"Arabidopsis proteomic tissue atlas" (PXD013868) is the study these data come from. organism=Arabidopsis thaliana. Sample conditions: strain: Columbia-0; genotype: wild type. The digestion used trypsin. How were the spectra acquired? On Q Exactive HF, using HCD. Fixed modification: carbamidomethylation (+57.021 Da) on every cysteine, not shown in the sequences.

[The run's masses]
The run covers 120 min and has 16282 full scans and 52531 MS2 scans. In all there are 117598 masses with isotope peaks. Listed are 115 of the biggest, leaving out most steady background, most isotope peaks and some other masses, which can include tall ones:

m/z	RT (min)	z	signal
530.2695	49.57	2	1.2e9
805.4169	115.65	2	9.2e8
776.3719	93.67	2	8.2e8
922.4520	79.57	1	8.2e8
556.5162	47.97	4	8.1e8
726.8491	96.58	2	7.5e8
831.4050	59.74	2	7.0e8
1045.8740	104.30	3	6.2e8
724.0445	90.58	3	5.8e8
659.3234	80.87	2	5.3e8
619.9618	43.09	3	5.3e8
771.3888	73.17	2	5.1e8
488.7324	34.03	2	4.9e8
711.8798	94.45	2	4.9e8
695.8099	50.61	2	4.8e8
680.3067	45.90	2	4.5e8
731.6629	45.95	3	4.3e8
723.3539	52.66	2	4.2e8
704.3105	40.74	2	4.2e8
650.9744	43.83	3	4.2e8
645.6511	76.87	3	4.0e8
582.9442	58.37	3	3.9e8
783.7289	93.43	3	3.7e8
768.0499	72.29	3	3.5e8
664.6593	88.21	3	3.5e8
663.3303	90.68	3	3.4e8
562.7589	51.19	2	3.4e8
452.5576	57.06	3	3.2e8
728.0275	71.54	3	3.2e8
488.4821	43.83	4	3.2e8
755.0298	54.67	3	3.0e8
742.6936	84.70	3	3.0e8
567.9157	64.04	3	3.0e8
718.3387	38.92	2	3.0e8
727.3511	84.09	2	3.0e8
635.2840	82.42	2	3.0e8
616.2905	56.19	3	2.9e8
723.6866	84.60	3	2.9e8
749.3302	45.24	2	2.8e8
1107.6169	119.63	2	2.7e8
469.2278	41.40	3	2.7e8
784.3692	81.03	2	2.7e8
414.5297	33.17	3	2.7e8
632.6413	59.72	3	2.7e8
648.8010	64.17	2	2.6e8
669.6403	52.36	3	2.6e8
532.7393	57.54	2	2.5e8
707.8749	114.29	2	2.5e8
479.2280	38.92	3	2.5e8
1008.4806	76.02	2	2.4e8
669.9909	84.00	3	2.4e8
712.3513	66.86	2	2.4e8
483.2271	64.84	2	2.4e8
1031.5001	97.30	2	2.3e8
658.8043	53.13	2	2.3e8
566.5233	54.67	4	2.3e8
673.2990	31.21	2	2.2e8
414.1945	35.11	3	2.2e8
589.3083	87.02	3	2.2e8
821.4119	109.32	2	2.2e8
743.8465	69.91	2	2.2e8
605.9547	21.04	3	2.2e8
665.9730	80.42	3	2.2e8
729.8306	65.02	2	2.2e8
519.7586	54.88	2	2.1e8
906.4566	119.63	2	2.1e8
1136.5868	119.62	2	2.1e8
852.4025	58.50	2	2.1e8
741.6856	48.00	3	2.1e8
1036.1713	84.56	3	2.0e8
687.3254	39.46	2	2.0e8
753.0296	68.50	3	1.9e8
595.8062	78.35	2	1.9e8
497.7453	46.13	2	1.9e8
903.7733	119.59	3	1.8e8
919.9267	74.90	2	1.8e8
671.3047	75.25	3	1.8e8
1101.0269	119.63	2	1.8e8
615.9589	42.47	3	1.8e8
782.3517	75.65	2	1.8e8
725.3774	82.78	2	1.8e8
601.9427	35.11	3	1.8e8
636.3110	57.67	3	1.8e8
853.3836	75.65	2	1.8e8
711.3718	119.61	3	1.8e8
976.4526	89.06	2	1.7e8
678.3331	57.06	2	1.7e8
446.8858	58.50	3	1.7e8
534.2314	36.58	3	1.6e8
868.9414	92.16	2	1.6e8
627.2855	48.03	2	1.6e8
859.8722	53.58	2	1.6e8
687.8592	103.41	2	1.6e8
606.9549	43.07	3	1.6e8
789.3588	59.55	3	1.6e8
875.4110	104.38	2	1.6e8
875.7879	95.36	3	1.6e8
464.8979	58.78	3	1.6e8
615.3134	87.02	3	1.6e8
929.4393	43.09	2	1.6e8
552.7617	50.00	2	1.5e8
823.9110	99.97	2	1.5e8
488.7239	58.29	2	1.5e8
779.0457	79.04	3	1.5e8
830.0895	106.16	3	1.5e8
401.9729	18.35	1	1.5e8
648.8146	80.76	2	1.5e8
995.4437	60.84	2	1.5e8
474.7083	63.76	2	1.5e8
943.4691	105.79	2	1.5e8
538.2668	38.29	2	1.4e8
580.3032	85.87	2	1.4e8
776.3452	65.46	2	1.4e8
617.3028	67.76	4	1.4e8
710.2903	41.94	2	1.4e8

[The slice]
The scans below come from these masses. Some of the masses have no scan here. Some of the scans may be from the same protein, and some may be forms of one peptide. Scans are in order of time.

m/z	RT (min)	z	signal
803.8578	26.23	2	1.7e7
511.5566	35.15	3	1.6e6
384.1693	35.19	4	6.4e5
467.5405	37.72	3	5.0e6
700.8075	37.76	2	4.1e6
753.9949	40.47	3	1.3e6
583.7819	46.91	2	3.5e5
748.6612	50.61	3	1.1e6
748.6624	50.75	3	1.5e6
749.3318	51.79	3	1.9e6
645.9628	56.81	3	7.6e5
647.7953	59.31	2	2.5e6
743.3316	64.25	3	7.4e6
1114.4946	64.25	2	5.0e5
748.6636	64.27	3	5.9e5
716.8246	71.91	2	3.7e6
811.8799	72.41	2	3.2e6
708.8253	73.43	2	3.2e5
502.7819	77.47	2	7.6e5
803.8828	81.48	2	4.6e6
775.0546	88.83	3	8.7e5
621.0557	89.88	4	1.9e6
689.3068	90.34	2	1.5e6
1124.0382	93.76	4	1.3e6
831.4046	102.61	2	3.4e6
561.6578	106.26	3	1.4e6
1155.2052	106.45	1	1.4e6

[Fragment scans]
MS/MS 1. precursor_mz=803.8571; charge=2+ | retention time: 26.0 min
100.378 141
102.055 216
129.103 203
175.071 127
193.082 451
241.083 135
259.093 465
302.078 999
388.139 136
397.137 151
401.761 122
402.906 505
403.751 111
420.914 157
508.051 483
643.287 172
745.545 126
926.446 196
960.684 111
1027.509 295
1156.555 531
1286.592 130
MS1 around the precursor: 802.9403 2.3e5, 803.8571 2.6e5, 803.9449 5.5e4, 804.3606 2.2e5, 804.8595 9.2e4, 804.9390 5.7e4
Assignment: LGSKPEENATEEESS (good, 90%)
Source protein: Mitochondrial proton/calcium exchanger protein (AT9943_LOCUS14071, A0A7G2EVE8)
Peaks accounted for: y2 193.082 | b9 926.446 | b10 1027.509 | b11 1156.555 | b12^2 643.287 | y2-H2O 175.071 | E immonium 102.055

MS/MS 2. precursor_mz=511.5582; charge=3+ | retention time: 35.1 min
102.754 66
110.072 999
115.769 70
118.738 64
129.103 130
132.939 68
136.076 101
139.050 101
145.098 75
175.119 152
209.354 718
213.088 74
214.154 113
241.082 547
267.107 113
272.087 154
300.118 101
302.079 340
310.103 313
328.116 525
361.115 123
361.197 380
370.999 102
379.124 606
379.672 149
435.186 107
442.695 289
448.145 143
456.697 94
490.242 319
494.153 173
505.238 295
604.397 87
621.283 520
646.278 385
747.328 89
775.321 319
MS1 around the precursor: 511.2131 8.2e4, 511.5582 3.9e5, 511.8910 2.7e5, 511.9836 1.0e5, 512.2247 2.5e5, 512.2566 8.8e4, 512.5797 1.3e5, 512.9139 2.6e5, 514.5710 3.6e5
Assignment: ATSRDDEHMEWR (firm, 99%)
Source protein: Polyadenylation and cleavage factor homolog 4 (PCFS4, Q0WPF2)
Peaks accounted for: y1 175.119 | y2 361.197 | y3 490.242 | y4 621.283 | y5^2 379.672 | b6 646.278 | b7 775.321 | b8^2 456.697 | y6-H2O^2 435.186 | a2 145.098 | a7 747.328 | H immonium 110.072

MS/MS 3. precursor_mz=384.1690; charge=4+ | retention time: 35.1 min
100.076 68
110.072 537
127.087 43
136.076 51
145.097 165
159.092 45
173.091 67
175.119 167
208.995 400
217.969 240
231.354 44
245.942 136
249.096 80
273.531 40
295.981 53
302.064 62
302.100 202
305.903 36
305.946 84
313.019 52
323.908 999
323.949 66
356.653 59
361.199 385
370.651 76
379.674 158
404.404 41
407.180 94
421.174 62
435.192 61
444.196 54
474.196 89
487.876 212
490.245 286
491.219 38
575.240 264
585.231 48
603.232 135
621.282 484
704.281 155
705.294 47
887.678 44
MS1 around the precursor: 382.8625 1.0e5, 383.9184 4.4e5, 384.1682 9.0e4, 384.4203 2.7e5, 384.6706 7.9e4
Assignment: ATSRDDEHMEWR picked at isotope +1 (firm, 99%)
Source protein: Polyadenylation and cleavage factor homolog 4 (PCFS4, Q0WPF2)
Peaks accounted for: y1 175.119 | y2 361.199 | y3 490.245 | y4 621.282 | y5^2 379.674 | y6^2 444.196 | y11^3 487.876 | b2 173.091 | y6-H2O^2 435.192 | a2 145.097 | internal SRDD 474.196 | H immonium 110.072 | W immonium 159.092

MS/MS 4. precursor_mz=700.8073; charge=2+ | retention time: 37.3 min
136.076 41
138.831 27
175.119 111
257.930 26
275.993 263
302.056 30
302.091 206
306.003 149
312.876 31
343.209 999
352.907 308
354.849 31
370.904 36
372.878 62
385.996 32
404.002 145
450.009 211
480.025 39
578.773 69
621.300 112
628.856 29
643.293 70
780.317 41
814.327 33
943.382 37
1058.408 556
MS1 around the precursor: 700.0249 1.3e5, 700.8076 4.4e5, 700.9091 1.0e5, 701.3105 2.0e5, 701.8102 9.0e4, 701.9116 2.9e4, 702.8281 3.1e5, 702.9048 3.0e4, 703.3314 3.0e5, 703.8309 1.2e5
Assignment: DEYRTDYDPAR (firm, 99%)
Source protein: Nuclear cap-binding protein subunit 2 (CBP20, Q9XFD1)
Peaks accounted for: y1 175.119 | y3 343.209 | y5 621.300 | y9^2 578.773 | y10^2 643.293 | b6 780.317 | b7 943.382 | b8 1058.408 | Y immonium 136.076

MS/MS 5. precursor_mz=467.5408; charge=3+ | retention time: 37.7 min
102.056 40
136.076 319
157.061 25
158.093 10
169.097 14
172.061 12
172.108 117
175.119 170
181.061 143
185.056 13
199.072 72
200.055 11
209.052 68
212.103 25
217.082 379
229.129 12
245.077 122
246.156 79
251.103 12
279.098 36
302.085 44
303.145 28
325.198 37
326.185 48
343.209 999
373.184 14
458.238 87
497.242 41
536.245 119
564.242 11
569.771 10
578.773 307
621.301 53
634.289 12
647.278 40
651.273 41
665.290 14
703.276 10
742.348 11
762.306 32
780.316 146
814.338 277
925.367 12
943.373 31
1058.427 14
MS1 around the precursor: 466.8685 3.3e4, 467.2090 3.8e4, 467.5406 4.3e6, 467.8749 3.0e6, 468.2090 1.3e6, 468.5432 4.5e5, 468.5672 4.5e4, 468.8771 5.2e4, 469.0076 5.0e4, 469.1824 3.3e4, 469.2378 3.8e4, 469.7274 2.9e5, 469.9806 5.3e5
Same neutral mass as scan 4, at another charge and at about the same time. Recurring here: scan 4's b6, b7, y1, y3, y5 and y9^2.
Assignment: DEYRTDYDPAR (firm, 99%)
Source protein: Nuclear cap-binding protein subunit 2 (CBP20, Q9XFD1)
Peaks accounted for: y1 175.119 | y2 246.156 | y3 343.209 | y3^2 172.108 | y4 458.238 | y5 621.301 | y8^2 497.242 | y9^2 578.773 | b2 245.077 | b4 564.242 | b5 665.290 | b6 780.316 | b7 943.373 | y1-NH3 158.093 | y2-NH3 229.129 | y3-H2O 325.198 | y3-NH3 326.185 | y9-H2O^2 569.771 | y10-H2O^2 634.289 | b5-H2O 647.278 | b6-H2O 762.306 | b7-H2O 925.367 | a2 217.082 | a4 536.245 | internal PA 169.097 | internal DY-CO 251.103 | internal DY 279.098 | internal RTD 373.184 | E immonium 102.056 | Y immonium 136.076

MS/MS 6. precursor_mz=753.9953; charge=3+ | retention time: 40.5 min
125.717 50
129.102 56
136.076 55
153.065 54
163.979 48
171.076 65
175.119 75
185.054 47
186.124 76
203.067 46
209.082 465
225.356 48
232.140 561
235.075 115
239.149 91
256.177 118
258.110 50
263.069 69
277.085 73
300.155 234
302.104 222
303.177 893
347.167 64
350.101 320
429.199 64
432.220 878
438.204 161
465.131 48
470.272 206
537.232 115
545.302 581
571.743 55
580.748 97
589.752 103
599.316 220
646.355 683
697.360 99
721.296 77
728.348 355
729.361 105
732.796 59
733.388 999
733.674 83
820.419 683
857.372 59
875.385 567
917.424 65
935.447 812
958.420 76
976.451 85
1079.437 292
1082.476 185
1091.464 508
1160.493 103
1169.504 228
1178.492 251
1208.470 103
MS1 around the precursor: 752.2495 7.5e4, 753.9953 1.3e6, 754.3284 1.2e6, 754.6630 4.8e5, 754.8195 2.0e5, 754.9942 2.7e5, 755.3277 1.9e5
Assignment: VRVDEEM(ox)TDSM(ox)DSSTLEAGR (firm, 99%)
Source protein: Mini-chromosome maintenance complex-binding protein (ETG1, Q501D5)
Peaks accounted for: y1 175.119 | y2 232.140 | y3 303.177 | y4 432.220 | y5 545.302 | y6 646.355 | y7 733.388 | y8 820.419 | y9 935.447 | y10 1082.476 | y11 1169.504 | b2 256.177 | b4 470.272 | b5 599.316 | b6 728.348 | b7 875.385 | b7^2 438.204 | b8 976.451 | b9 1091.464 | b10 1178.492 | b10^2 589.752 | y9-H2O 917.424 | b2-NH3 239.149 | b7-H2O 857.372 | b7-H2O^2 429.199 | b8-H2O 958.420 | b9-H2O^2 537.232 | b10-H2O 1160.493 | b10-H2O^2 580.748 | internal DS-H2O 185.054 | internal DS 203.067 | internal SM(ox) 235.075 | internal EAG 258.110 | internal M(ox)D 263.069 | internal EM(ox) 277.085 | internal DSM(ox) 350.101 | internal DSM(ox)D 465.131

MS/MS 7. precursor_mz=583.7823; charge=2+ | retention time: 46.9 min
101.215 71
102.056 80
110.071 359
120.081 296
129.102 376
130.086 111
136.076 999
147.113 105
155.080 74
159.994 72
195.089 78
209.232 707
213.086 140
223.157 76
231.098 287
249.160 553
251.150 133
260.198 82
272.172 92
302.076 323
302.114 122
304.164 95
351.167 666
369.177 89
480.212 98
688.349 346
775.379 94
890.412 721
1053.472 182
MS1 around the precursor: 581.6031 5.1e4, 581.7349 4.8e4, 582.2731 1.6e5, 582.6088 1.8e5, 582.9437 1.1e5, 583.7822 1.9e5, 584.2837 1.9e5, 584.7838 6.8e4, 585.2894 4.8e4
Assignment: IYDSPESDLK (firm, 99%)
Source protein: Mini-chromosome maintenance complex-binding protein (ETG1, Q501D5)
Peaks accounted for: y1 147.113 | y2 260.198 | y6 688.349 | y7 775.379 | y8 890.412 | y9 1053.472 | y1-H2O 129.102 | y1-NH3 130.086 | a2 249.160 | E immonium 102.056 | Y immonium 136.076

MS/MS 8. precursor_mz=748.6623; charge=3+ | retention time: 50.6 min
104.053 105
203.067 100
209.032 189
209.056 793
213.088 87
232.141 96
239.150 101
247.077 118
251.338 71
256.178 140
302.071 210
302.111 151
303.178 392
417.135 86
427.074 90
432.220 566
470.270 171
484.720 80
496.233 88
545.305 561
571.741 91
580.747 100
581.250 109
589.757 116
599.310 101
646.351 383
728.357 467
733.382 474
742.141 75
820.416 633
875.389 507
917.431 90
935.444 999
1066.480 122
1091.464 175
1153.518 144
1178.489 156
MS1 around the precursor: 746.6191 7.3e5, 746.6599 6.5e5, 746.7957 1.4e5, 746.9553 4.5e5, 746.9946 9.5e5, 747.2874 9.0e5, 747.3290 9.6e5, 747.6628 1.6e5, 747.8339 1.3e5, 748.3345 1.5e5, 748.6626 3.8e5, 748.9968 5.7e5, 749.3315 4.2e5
Against scan 6, the neutral mass is about 16.00 Da lighter. Shared peaks include that scan's y2, y3, y4, y5, y6, y7, y8 and y9. Moved by the same mass: that scan's y10 to 1066.480, y11 to 1153.518.
Assignment: VRVDEEM(ox)TDSMDSSTLEAGR (firm, 99%)
Source protein: Mini-chromosome maintenance complex-binding protein (ETG1, Q501D5)
Peaks accounted for: y2 232.141 | y3 303.178 | y4 432.220 | y5 545.305 | y6 646.351 | y7 733.382 | y8 820.416 | y9 935.444 | y10 1066.480 | y11 1153.518 | b2 256.178 | b4 470.270 | b5 599.310 | b6 728.357 | b7 875.389 | b9 1091.464 | b10 1178.489 | b10^2 589.757 | y9-H2O 917.431 | b2-NH3 239.150 | b10-H2O^2 580.747 | internal DS 203.067 | internal MD 247.077 | M immonium 104.053 | b10-H2O^2 M+1 581.250

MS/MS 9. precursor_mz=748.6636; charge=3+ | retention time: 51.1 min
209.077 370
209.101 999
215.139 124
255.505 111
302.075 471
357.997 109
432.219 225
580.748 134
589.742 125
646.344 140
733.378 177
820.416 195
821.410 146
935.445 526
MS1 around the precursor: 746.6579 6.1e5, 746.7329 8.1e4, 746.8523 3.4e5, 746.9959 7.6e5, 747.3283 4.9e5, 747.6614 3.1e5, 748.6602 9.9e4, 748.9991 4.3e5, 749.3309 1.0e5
The same precursor as scan 8. Shared peaks include scan 8's b10^2, y4, y6, y7, y8 and y9.
Assignment: VRVDEEM(ox)TDSMDSSTLEAGR (fair, 70%) / VRVDEEMTDSM(ox)DSSTLEAGR (speculative, 20%)
Localization is not certain.
Source protein: Mini-chromosome maintenance complex-binding protein (ETG1, Q501D5)
Peaks accounted for, assuming the first: y4 432.219 | y6 646.344 | y7 733.378 | y8 820.416 | y9 935.445 | b10^2 589.742 | b10-H2O^2 580.748

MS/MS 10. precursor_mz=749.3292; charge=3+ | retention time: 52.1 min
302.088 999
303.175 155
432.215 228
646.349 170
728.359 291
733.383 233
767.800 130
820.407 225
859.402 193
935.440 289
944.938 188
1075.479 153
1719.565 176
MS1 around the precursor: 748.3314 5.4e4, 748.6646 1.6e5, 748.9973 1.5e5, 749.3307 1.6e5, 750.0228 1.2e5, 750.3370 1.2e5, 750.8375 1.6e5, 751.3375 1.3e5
Assignment: VRVDEEMTDSM(ox)DSSTLEAGR picked at isotope +2 (good, 85%)
Source protein: Mini-chromosome maintenance complex-binding protein (ETG1, Q501D5)
Peaks accounted for: y3 303.175 | y4 432.215 | y6 646.349 | y7 733.383 | y8 820.407 | y9 935.440 | b6 728.359 | b7 859.402 | b9 1075.479

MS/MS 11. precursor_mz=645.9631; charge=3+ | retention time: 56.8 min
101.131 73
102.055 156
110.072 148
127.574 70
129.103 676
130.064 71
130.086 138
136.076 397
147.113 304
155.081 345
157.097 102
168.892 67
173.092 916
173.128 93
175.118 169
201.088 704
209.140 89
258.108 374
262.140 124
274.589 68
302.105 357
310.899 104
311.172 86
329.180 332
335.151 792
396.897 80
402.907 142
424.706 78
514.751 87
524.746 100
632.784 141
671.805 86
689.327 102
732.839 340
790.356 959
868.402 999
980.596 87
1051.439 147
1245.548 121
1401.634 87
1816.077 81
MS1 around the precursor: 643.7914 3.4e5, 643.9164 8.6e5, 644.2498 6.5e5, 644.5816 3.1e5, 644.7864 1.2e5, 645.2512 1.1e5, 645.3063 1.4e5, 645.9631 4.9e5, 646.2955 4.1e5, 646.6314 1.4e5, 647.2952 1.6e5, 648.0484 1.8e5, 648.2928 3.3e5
Assignment: AEGVDSLSEAELREDCR (firm, 99%)
Source protein: Mitochondrial proton/calcium exchanger protein (AT9943_LOCUS14071, A0A7G2EVE8)
Peaks accounted for: y1 175.118 | y2 335.151 | y6^2 424.706 | y8^2 524.746 | y10^2 632.784 | y11^2 689.327 | y12^2 732.839 | y13^2 790.356 | y15^2 868.402 | b2 201.088 | b3 258.108 | a2 173.092 | internal GV-CO 129.103 | internal GV 157.097 | E immonium 102.055

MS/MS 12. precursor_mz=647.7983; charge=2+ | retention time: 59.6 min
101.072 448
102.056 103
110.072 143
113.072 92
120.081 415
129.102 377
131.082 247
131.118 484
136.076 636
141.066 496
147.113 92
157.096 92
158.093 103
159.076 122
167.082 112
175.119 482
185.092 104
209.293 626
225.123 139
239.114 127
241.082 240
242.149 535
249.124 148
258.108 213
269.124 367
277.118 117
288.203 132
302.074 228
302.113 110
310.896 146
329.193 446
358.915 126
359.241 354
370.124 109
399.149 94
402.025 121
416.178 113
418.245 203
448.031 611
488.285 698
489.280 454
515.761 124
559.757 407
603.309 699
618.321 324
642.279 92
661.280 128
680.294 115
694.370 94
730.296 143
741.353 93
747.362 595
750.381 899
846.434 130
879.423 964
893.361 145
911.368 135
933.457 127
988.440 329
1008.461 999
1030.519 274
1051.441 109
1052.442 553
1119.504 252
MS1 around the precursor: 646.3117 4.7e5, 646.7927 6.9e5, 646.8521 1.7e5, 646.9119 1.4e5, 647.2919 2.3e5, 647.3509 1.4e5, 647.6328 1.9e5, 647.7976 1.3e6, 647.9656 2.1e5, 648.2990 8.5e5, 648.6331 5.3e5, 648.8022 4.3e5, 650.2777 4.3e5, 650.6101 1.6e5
Assignment: GTQEEFDEALR (firm, 99%)
Source protein: Nuclear cap-binding protein subunit 2 (CBP20, Q9XFD1)
Peaks accounted for: y1 175.119 | y2 288.203 | y3 359.241 | y4 488.285 | y5 603.309 | y6 750.381 | y7 879.423 | y8 1008.461 | b2 159.076 | b4 416.178 | y1-NH3 158.093 | y9-NH3 1119.504 | y9-H2O^2 559.757 | b2-H2O 141.066 | b3-H2O 269.124 | b4-NH3 399.149 | a2 131.082 | internal EF-CO 249.124 | internal QE 258.108 | internal EF 277.118 | Q immonium 101.072 | E immonium 102.056 | F immonium 120.081

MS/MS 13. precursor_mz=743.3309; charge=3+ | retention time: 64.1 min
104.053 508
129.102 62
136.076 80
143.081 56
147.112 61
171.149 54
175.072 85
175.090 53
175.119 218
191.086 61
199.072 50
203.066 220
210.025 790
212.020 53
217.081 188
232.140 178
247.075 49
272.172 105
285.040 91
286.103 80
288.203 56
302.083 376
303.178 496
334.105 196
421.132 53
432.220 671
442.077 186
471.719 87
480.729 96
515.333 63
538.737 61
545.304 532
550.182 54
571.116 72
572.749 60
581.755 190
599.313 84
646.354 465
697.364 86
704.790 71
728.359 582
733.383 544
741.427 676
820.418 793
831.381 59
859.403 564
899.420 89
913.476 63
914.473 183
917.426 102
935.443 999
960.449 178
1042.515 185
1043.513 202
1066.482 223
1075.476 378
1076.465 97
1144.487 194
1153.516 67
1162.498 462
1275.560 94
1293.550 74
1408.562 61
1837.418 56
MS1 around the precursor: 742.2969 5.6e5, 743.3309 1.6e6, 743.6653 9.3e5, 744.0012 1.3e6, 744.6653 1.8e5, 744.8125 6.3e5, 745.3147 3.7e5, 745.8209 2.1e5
Compared with scan 8, the neutral mass is about 15.99 Da lighter. Recurring here: that scan's y4, y5, y6, y7, y8, y9, y10 and y11. Moved by the same mass, divided by the ion's charge: scan 8's b7 to 859.403, b9 to 1075.476, b10 to 1162.498, b10^2 to 581.755.
Assignment: VRVDEEMTDSMDSSTLEAGR (firm, 99%)
Source protein: Mini-chromosome maintenance complex-binding protein (ETG1, Q501D5)
Peaks accounted for: y1 175.119 | y2 232.140 | y3 303.178 | y4 432.220 | y5 545.304 | y6 646.354 | y7 733.383 | y8 820.418 | y9 935.443 | y10 1066.482 | y11 1153.516 | b5 599.313 | b6 728.359 | b7 859.403 | b8 960.449 | b8^2 480.729 | b9 1075.476 | b10 1162.498 | b10^2 581.755 | b11 1293.550 | b12 1408.562 | b12^2 704.790 | y9-H2O 917.426 | b8-H2O^2 471.719 | b10-H2O 1144.487 | b10-H2O^2 572.749 | internal SS 175.072 | internal TD-H2O 199.072 | internal DS 203.066 | internal TD 217.081 | internal MD 247.075 | internal DSM 334.105 | M immonium 104.053

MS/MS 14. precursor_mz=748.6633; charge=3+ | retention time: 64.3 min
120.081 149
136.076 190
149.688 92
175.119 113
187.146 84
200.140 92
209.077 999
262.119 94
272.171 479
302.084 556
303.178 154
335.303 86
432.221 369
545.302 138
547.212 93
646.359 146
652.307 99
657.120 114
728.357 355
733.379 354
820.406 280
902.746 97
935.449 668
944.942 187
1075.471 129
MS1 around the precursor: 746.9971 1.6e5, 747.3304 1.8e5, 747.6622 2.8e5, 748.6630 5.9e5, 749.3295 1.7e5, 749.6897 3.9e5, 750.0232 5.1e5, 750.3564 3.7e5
The same precursor as scan 8, but 14 min later. A modification may sit on another residue here, which would move the fragments between the two sites. Recurring here: that scan's b6, y3, y4, y5, y6, y7, y8 and y9.
Assignment: VRVDEEMTDSM(ox)DSSTLEAGR (good, 95%)
Source protein: Mini-chromosome maintenance complex-binding protein (ETG1, Q501D5)
Peaks accounted for: y1 175.119 | y3 303.178 | y4 432.221 | y5 545.302 | y6 646.359 | y7 733.379 | y8 820.406 | y9 935.449 | b6 728.357 | b9 1075.471 | b2-NH3^2 120.081

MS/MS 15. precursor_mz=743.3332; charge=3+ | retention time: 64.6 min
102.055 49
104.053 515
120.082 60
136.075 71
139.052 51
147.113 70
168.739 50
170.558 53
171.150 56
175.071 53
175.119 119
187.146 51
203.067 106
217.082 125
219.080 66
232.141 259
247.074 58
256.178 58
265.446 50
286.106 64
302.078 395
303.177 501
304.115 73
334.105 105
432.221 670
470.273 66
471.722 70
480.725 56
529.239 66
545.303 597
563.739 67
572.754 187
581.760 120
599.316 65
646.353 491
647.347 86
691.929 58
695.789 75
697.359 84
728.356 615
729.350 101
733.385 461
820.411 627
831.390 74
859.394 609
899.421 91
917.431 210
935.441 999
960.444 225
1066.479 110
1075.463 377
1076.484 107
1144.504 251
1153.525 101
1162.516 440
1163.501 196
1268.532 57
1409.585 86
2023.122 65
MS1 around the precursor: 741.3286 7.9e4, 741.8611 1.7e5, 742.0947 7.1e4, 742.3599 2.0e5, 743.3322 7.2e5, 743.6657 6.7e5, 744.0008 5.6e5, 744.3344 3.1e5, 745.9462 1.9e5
The same precursor as scan 13. Shared peaks include scan 13's y4, y5, y6, y7, y8, y9, y10 and y11.
Assignment: VRVDEEMTDSMDSSTLEAGR (firm, 99%)
Source protein: Mini-chromosome maintenance complex-binding protein (ETG1, Q501D5)
Peaks accounted for: y1 175.119 | y2 232.141 | y3 303.177 | y4 432.221 | y5 545.303 | y6 646.353 | y7 733.385 | y8 820.411 | y9 935.441 | y10 1066.479 | y11 1153.525 | y12 1268.532 | b2 256.178 | b4 470.273 | b5 599.316 | b6 728.356 | b7 859.394 | b8 960.444 | b8^2 480.725 | b9 1075.463 | b10 1162.516 | b10^2 581.760 | y9-H2O 917.431 | b8-H2O^2 471.722 | b9-H2O^2 529.239 | b10-H2O 1144.504 | b10-H2O^2 572.754 | b12-H2O^2 695.789 | internal SS 175.071 | internal DS 203.067 | internal TD 217.082 | internal SM 219.080 | internal MD 247.074 | internal TDS-H2O 286.106 | internal TDS 304.115 | internal DSM 334.105 | E immonium 102.055 | M immonium 104.053

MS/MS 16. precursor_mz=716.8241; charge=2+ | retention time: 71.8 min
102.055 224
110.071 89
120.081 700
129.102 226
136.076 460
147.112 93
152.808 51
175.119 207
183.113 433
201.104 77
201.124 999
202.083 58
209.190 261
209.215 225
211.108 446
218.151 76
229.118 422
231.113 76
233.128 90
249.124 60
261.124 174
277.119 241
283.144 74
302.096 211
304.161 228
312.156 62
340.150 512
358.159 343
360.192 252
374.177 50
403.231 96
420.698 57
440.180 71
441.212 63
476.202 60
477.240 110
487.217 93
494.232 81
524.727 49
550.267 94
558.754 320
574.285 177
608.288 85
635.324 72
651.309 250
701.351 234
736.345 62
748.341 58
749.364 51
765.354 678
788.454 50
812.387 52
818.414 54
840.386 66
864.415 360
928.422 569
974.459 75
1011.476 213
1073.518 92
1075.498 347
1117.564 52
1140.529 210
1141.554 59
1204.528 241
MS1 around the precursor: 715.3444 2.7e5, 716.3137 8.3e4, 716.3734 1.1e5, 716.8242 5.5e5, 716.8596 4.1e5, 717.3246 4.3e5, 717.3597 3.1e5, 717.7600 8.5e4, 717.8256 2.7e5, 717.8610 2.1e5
Assignment: EVEFYNTM(ox)VER (firm, 99%)
Source protein: Mitochondrial proton/calcium exchanger protein (AT9943_LOCUS14071, A0A7G2EVE8)
Peaks accounted for: y1 175.119 | y2 304.161 | y3 403.231 | y4 550.267 | y5 651.309 | y6 765.354 | y7 928.422 | y8 1075.498 | y9 1204.528 | b2 229.118 | b3 358.159 | y6-NH3 748.341 | y6-H2O^2 374.177 | y7-CH4SO 864.415 | y9-CH4SO 1140.529 | b2-H2O 211.108 | b3-H2O 340.150 | b4-H2O 487.217 | a1 102.055 | a2 201.124 | internal EF-CO 249.124 | internal EF 277.119 | internal EFY 440.180 | F immonium 120.081 | Y immonium 136.076

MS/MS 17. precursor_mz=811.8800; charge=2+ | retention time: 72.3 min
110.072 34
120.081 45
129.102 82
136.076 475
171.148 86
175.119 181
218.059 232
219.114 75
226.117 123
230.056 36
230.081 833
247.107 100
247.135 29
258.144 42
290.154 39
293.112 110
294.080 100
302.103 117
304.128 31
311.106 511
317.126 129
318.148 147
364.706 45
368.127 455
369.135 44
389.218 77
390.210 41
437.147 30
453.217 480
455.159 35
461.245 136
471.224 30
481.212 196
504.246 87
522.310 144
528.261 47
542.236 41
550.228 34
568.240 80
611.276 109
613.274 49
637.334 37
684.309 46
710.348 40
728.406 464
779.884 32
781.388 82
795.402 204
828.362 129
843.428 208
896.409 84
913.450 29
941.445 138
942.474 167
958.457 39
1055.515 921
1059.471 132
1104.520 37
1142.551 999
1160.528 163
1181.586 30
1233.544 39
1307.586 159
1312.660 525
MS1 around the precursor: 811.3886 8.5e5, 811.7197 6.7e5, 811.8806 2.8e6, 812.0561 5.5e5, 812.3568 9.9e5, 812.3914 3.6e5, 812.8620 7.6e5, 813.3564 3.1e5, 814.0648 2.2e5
Assignment: YM(ox)GISPYGTDAYLR (firm, 99%)
Source protein: Mitochondrial proton/calcium exchanger protein (AT9943_LOCUS14071, A0A7G2EVE8)
Peaks accounted for: y1 175.119 | y4 522.310 | y5 637.334 | y7 795.402 | y8 958.457 | y9 1055.515 | y9^2 528.261 | y10 1142.551 | y12 1312.660 | b2 311.106 | b3 368.127 | b4 481.212 | b5 568.240 | b7 828.362 | y8-NH3 941.445 | y8-NH3^2 471.224 | b2-CH4SO 247.107 | b3-CH4SO 304.128 | b5-CH4SO 504.246 | b5-H2O 550.228 | a4 453.217 | p-CH4SO^2 779.884 | internal GIS 258.144 | internal M(ox)GI 318.148 | Y immonium 136.076
Another precursor seems to contribute: HADAFAASGLYEEQVDPAVASQR (3+, m/z 811.39): y3 390.210 | y4 461.245 | b5 542.236 | b6 613.274 | b7 684.309 | y7 728.406 | y8 843.428

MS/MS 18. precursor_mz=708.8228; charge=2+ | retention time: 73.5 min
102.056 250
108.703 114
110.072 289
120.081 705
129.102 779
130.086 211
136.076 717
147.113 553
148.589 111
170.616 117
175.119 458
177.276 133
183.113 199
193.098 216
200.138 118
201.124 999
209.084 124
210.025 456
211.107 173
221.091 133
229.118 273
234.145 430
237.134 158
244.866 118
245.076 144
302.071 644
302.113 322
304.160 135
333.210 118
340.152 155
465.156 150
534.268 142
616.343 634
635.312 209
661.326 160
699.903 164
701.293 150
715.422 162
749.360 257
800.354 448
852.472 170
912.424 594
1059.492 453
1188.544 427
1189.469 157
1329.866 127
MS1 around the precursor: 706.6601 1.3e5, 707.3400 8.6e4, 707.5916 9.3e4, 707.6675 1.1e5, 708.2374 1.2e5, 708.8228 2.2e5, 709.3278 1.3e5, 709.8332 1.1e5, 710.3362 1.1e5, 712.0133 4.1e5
Compared with scan 16, this peptide measures about 16.00 Da lighter. Recurring here: that scan's b2, y1 and y2. Shifted by that mass: that scan's y4 to 534.268, y5 to 635.312, y6 to 749.360, y7 to 912.424, y8 to 1059.492.
Assignment: EVEFYNTMVER (good, 90%)
Source protein: Mitochondrial proton/calcium exchanger protein (AT9943_LOCUS14071, A0A7G2EVE8)
Peaks accounted for: y1 175.119 | y2 304.160 | y4 534.268 | y5 635.312 | y6 749.360 | y7 912.424 | y8 1059.492 | y9 1188.544 | b2 229.118 | b2-H2O 211.107 | b3-H2O 340.152 | a1 102.056 | a2 201.124 | F immonium 120.081 | Y immonium 136.076
Another precursor seems to contribute: GYDEVHVPWVSK (2+, m/z 708.35): y1 147.113 | b2 221.091 | y2 234.145 | y5 616.343 | b6 701.293 | b7 800.354 | y7 852.472

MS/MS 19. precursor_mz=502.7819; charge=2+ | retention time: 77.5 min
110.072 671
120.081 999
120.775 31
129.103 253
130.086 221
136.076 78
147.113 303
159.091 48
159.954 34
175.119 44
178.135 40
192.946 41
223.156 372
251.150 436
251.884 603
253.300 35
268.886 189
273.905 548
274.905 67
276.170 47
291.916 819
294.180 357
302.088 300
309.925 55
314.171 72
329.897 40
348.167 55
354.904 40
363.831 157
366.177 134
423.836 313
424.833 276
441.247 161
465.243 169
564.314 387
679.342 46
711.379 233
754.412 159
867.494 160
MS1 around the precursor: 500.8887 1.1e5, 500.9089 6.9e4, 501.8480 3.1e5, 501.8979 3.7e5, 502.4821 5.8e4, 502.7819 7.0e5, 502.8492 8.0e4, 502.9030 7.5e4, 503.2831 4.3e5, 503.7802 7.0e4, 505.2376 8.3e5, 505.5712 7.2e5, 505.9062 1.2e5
Assignment: HLDVVFFK (firm, 99%)
Source protein: Thioredoxin H3 (TRX3, Q42403)
Peaks accounted for: y1 147.113 | y2 294.180 | y3 441.247 | y6 754.412 | y7 867.494 | b2 251.150 | b3 366.177 | b4 465.243 | b5 564.314 | b6 711.379 | y1-H2O 129.103 | y1-NH3 130.086 | y2-H2O 276.170 | b3-H2O 348.167 | a2 223.156 | internal DVV 314.171 | H immonium 110.072 | F immonium 120.081

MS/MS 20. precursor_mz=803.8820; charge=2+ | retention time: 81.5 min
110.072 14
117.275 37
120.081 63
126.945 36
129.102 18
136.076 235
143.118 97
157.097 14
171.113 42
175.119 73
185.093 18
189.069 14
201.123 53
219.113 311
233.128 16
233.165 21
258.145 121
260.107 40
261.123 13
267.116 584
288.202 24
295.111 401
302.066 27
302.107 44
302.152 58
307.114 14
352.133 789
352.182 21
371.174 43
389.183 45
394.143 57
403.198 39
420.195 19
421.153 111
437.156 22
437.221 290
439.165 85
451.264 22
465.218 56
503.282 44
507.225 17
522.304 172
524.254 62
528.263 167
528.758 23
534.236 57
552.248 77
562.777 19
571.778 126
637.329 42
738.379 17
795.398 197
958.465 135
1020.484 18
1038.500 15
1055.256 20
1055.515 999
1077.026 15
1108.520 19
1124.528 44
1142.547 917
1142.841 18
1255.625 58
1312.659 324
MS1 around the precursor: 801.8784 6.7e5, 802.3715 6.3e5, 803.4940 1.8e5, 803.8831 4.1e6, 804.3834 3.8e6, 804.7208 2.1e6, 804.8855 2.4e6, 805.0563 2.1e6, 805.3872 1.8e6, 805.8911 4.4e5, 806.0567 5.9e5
Compared with scan 17, this peptide measures about 16.00 Da lighter. Recurring here: scan 17's y4, y5, y7, y8, y9, y9^2, y10 and y12. Moved by the same mass: that scan's b2 to 295.111, b3 to 352.133, b4 to 465.218, b5 to 552.248.
Assignment: YMGISPYGTDAYLR (firm, 99%)
Source protein: Mitochondrial proton/calcium exchanger protein (AT9943_LOCUS14071, A0A7G2EVE8)
Peaks accounted for: y1 175.119 | y2 288.202 | y3 451.264 | y4 522.304 | y5 637.329 | y6 738.379 | y7 795.398 | y8 958.465 | y9 1055.515 | y9^2 528.263 | y10 1142.547 | y10^2 571.778 | y11 1255.625 | y12 1312.659 | b2 295.111 | b3 352.133 | b4 465.218 | b5 552.248 | y9-NH3 1038.500 | y10-H2O 1124.528 | y10-H2O^2 562.777 | b5-H2O 534.236 | a2 267.116 | a4 437.221 | a5 524.254 | internal GI-CO 143.118 | internal SP-CO 157.097 | internal GI 171.113 | internal SP 185.093 | internal MG 189.069 | internal IS 201.123 | internal PY-CO 233.128 | internal GIS 258.145 | internal PY 261.123 | internal MGI 302.152 | internal MGIS 389.183 | Y immonium 136.076

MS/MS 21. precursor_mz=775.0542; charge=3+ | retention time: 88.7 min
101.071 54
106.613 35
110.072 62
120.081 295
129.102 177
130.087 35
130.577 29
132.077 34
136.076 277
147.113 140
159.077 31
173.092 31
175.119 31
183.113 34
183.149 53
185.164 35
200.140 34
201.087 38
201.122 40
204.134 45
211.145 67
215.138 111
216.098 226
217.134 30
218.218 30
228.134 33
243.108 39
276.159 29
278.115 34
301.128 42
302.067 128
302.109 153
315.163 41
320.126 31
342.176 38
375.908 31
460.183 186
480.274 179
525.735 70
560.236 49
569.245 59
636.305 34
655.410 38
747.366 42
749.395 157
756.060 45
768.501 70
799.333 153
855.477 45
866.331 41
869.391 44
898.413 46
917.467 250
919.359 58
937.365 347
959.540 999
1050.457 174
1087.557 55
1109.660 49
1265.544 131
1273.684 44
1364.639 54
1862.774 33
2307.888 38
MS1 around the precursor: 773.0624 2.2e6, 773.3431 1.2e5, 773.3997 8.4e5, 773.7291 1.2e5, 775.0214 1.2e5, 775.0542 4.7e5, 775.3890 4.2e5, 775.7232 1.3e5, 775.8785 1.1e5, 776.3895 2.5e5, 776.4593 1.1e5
Assignment: HYFSDESAISQVPILDSSSIK (good, 90%)
Source protein: Mini-chromosome maintenance complex-binding protein (ETG1, Q501D5)
Peaks accounted for: y1 147.113 | y7 749.395 | y9 959.540 | y9^2 480.274 | y12 1273.684 | b2 301.128 | b7 866.331 | b8 937.365 | b9 1050.457 | b9^2 525.735 | b10^2 569.245 | b11 1265.544 | y1-H2O 129.102 | y1-NH3 130.087 | b8-H2O 919.359 | b8-H2O^2 460.183 | b10-H2O^2 560.236 | internal SA 159.077 | internal IS-H2O 183.113 | internal PI-CO 183.149 | internal QV-CO 200.140 | internal IS 201.122 | internal PI 211.145 | internal SQ 216.098 | internal QV 228.134 | internal SQV 315.163 | Q immonium 101.071 | H immonium 110.072 | F immonium 120.081 | Y immonium 136.076

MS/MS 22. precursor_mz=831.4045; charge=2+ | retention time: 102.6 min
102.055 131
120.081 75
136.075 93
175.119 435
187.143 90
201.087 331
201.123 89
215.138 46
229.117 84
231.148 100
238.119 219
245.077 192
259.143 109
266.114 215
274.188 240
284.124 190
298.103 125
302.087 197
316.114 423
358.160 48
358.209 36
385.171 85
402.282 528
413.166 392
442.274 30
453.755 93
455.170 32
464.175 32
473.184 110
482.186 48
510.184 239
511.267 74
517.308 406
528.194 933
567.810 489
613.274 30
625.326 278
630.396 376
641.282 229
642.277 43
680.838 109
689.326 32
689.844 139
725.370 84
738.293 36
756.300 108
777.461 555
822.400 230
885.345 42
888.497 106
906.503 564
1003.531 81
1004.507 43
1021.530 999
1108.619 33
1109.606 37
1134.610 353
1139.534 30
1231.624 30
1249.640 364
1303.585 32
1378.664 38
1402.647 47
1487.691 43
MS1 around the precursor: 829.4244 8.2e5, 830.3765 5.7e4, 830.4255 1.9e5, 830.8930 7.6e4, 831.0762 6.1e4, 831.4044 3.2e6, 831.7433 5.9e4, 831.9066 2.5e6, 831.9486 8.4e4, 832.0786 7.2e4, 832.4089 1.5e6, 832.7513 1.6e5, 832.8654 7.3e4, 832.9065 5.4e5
Assignment: (pyro)-QTAEDLDEFLDKVR (firm, 99%)
Source protein: Mitochondrial proton/calcium exchanger protein (AT9943_LOCUS14071, A0A7G2EVE8)
Peaks accounted for: y1 175.119 | y2 274.188 | y3 402.282 | y4 517.308 | y5 630.396 | y6 777.461 | y7 906.503 | y7^2 453.755 | y8 1021.530 | y8^2 511.267 | y9 1134.610 | y9^2 567.810 | y10 1249.640 | y10^2 625.326 | y11^2 689.844 | y12^2 725.370 | b3 284.124 | b4 413.166 | b5 528.194 | b6 641.282 | b7 756.300 | b8 885.345 | b13 1487.691 | y7-H2O 888.497 | y8-H2O 1003.531 | y8-NH3 1004.507 | y10-H2O 1231.624 | y11-H2O^2 680.838 | b3-H2O 266.114 | b5-H2O 510.184 | b7-H2O 738.293 | a4 385.171 | p-H2O^2 822.400 | internal AE 201.087 | internal DL-CO 201.123 | internal DL 229.117 | internal ED 245.077 | internal AED-H2O 298.103 | internal AED 316.114 | internal EDL 358.160 | internal EDLD 473.184 | E immonium 102.055 | F immonium 120.081

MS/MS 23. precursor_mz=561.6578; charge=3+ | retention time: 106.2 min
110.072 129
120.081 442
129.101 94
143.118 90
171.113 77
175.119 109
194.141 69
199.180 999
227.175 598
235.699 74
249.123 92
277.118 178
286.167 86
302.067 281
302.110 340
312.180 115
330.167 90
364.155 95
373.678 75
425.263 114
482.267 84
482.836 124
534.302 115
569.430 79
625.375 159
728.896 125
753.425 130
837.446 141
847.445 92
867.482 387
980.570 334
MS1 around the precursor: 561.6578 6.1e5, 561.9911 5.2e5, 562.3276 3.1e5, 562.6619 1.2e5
Assignment: ILFESILNQSLLHR (firm, 99%)
Source protein: Origin of replication complex subunit 5 (ORC5, Q6EWX0)
Peaks accounted for: y1 175.119 | y2 312.180 | y3 425.263 | y5 625.375 | y6 753.425 | y7 867.482 | y8 980.570 | y12^2 728.896 | b2 227.175 | y8-NH3^2 482.267 | a2 199.180 | internal FE-CO 249.123 | internal FE 277.118 | internal ESI 330.167 | H immonium 110.072 | F immonium 120.081

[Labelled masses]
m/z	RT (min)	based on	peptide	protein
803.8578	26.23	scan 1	LGSKPEENATEEESS	Mitochondrial proton/calcium exchanger protein (A0A7G2EVE8)
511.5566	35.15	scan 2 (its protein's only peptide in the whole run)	ATSRDDEHMEWR	PCFS4 (rests on one peptide)
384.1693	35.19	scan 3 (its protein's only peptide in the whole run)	ATSRDDEHMEWR picked at isotope +1	PCFS4 (rests on one peptide)
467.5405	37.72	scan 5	DEYRTDYDPAR	CBP20
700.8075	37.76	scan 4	DEYRTDYDPAR	CBP20
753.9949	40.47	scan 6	VRVDEEM(ox)TDSM(ox)DSSTLEAGR	ETG1
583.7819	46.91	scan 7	IYDSPESDLK	ETG1
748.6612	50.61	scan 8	VRVDEEM(ox)TDSMDSSTLEAGR	ETG1
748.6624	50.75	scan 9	VRVDEEM(ox)TDSMDSSTLEAGR (site uncertain)	ETG1
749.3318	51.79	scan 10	VRVDEEMTDSM(ox)DSSTLEAGR picked at isotope +2	ETG1
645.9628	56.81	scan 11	AEGVDSLSEAELREDCR	Mitochondrial proton/calcium exchanger protein (A0A7G2EVE8)
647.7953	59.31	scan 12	GTQEEFDEALR	CBP20
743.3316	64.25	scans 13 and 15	VRVDEEMTDSMDSSTLEAGR	ETG1
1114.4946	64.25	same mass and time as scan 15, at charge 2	VRVDEEMTDSMDSSTLEAGR	ETG1
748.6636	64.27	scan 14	VRVDEEMTDSM(ox)DSSTLEAGR	ETG1
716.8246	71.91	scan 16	EVEFYNTM(ox)VER	Mitochondrial proton/calcium exchanger protein (A0A7G2EVE8)
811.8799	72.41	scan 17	YM(ox)GISPYGTDAYLR	Mitochondrial proton/calcium exchanger protein (A0A7G2EVE8)
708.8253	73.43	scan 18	EVEFYNTMVER	Mitochondrial proton/calcium exchanger protein (A0A7G2EVE8)
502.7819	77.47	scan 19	HLDVVFFK	TRX3
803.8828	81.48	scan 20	YMGISPYGTDAYLR	Mitochondrial proton/calcium exchanger protein (A0A7G2EVE8)
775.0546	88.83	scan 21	HYFSDESAISQVPILDSSSIK	ETG1
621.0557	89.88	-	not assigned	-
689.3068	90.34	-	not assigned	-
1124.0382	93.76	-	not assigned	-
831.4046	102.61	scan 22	(pyro)-QTAEDLDEFLDKVR	Mitochondrial proton/calcium exchanger protein (A0A7G2EVE8)
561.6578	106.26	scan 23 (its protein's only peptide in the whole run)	ILFESILNQSLLHR	ORC5 (rests on one peptide)
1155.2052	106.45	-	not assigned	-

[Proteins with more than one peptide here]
- Scans 1, 11, 16, 17, 18, 20 and 22: 5 peptides of Mitochondrial proton/calcium exchanger protein (AT9943_LOCUS14071, A0A7G2EVE8). These scans cover residues 336-349, 386-399, 418-434, 611-621 and 741-755 of its 755 residues.
- Scans 4, 5 and 12: 2 peptides of Nuclear cap-binding protein subunit 2 (CBP20, Q9XFD1). These scans cover residues 21-31 and 130-140 of its 257 residues.
- Scans 6, 7, 8, 9, 10, 13, 14, 15 and 21: 3 peptides of Mini-chromosome maintenance complex-binding protein (ETG1, Q501D5). These scans cover residues 46-66, 161-180 and 223-232 of its 589 residues.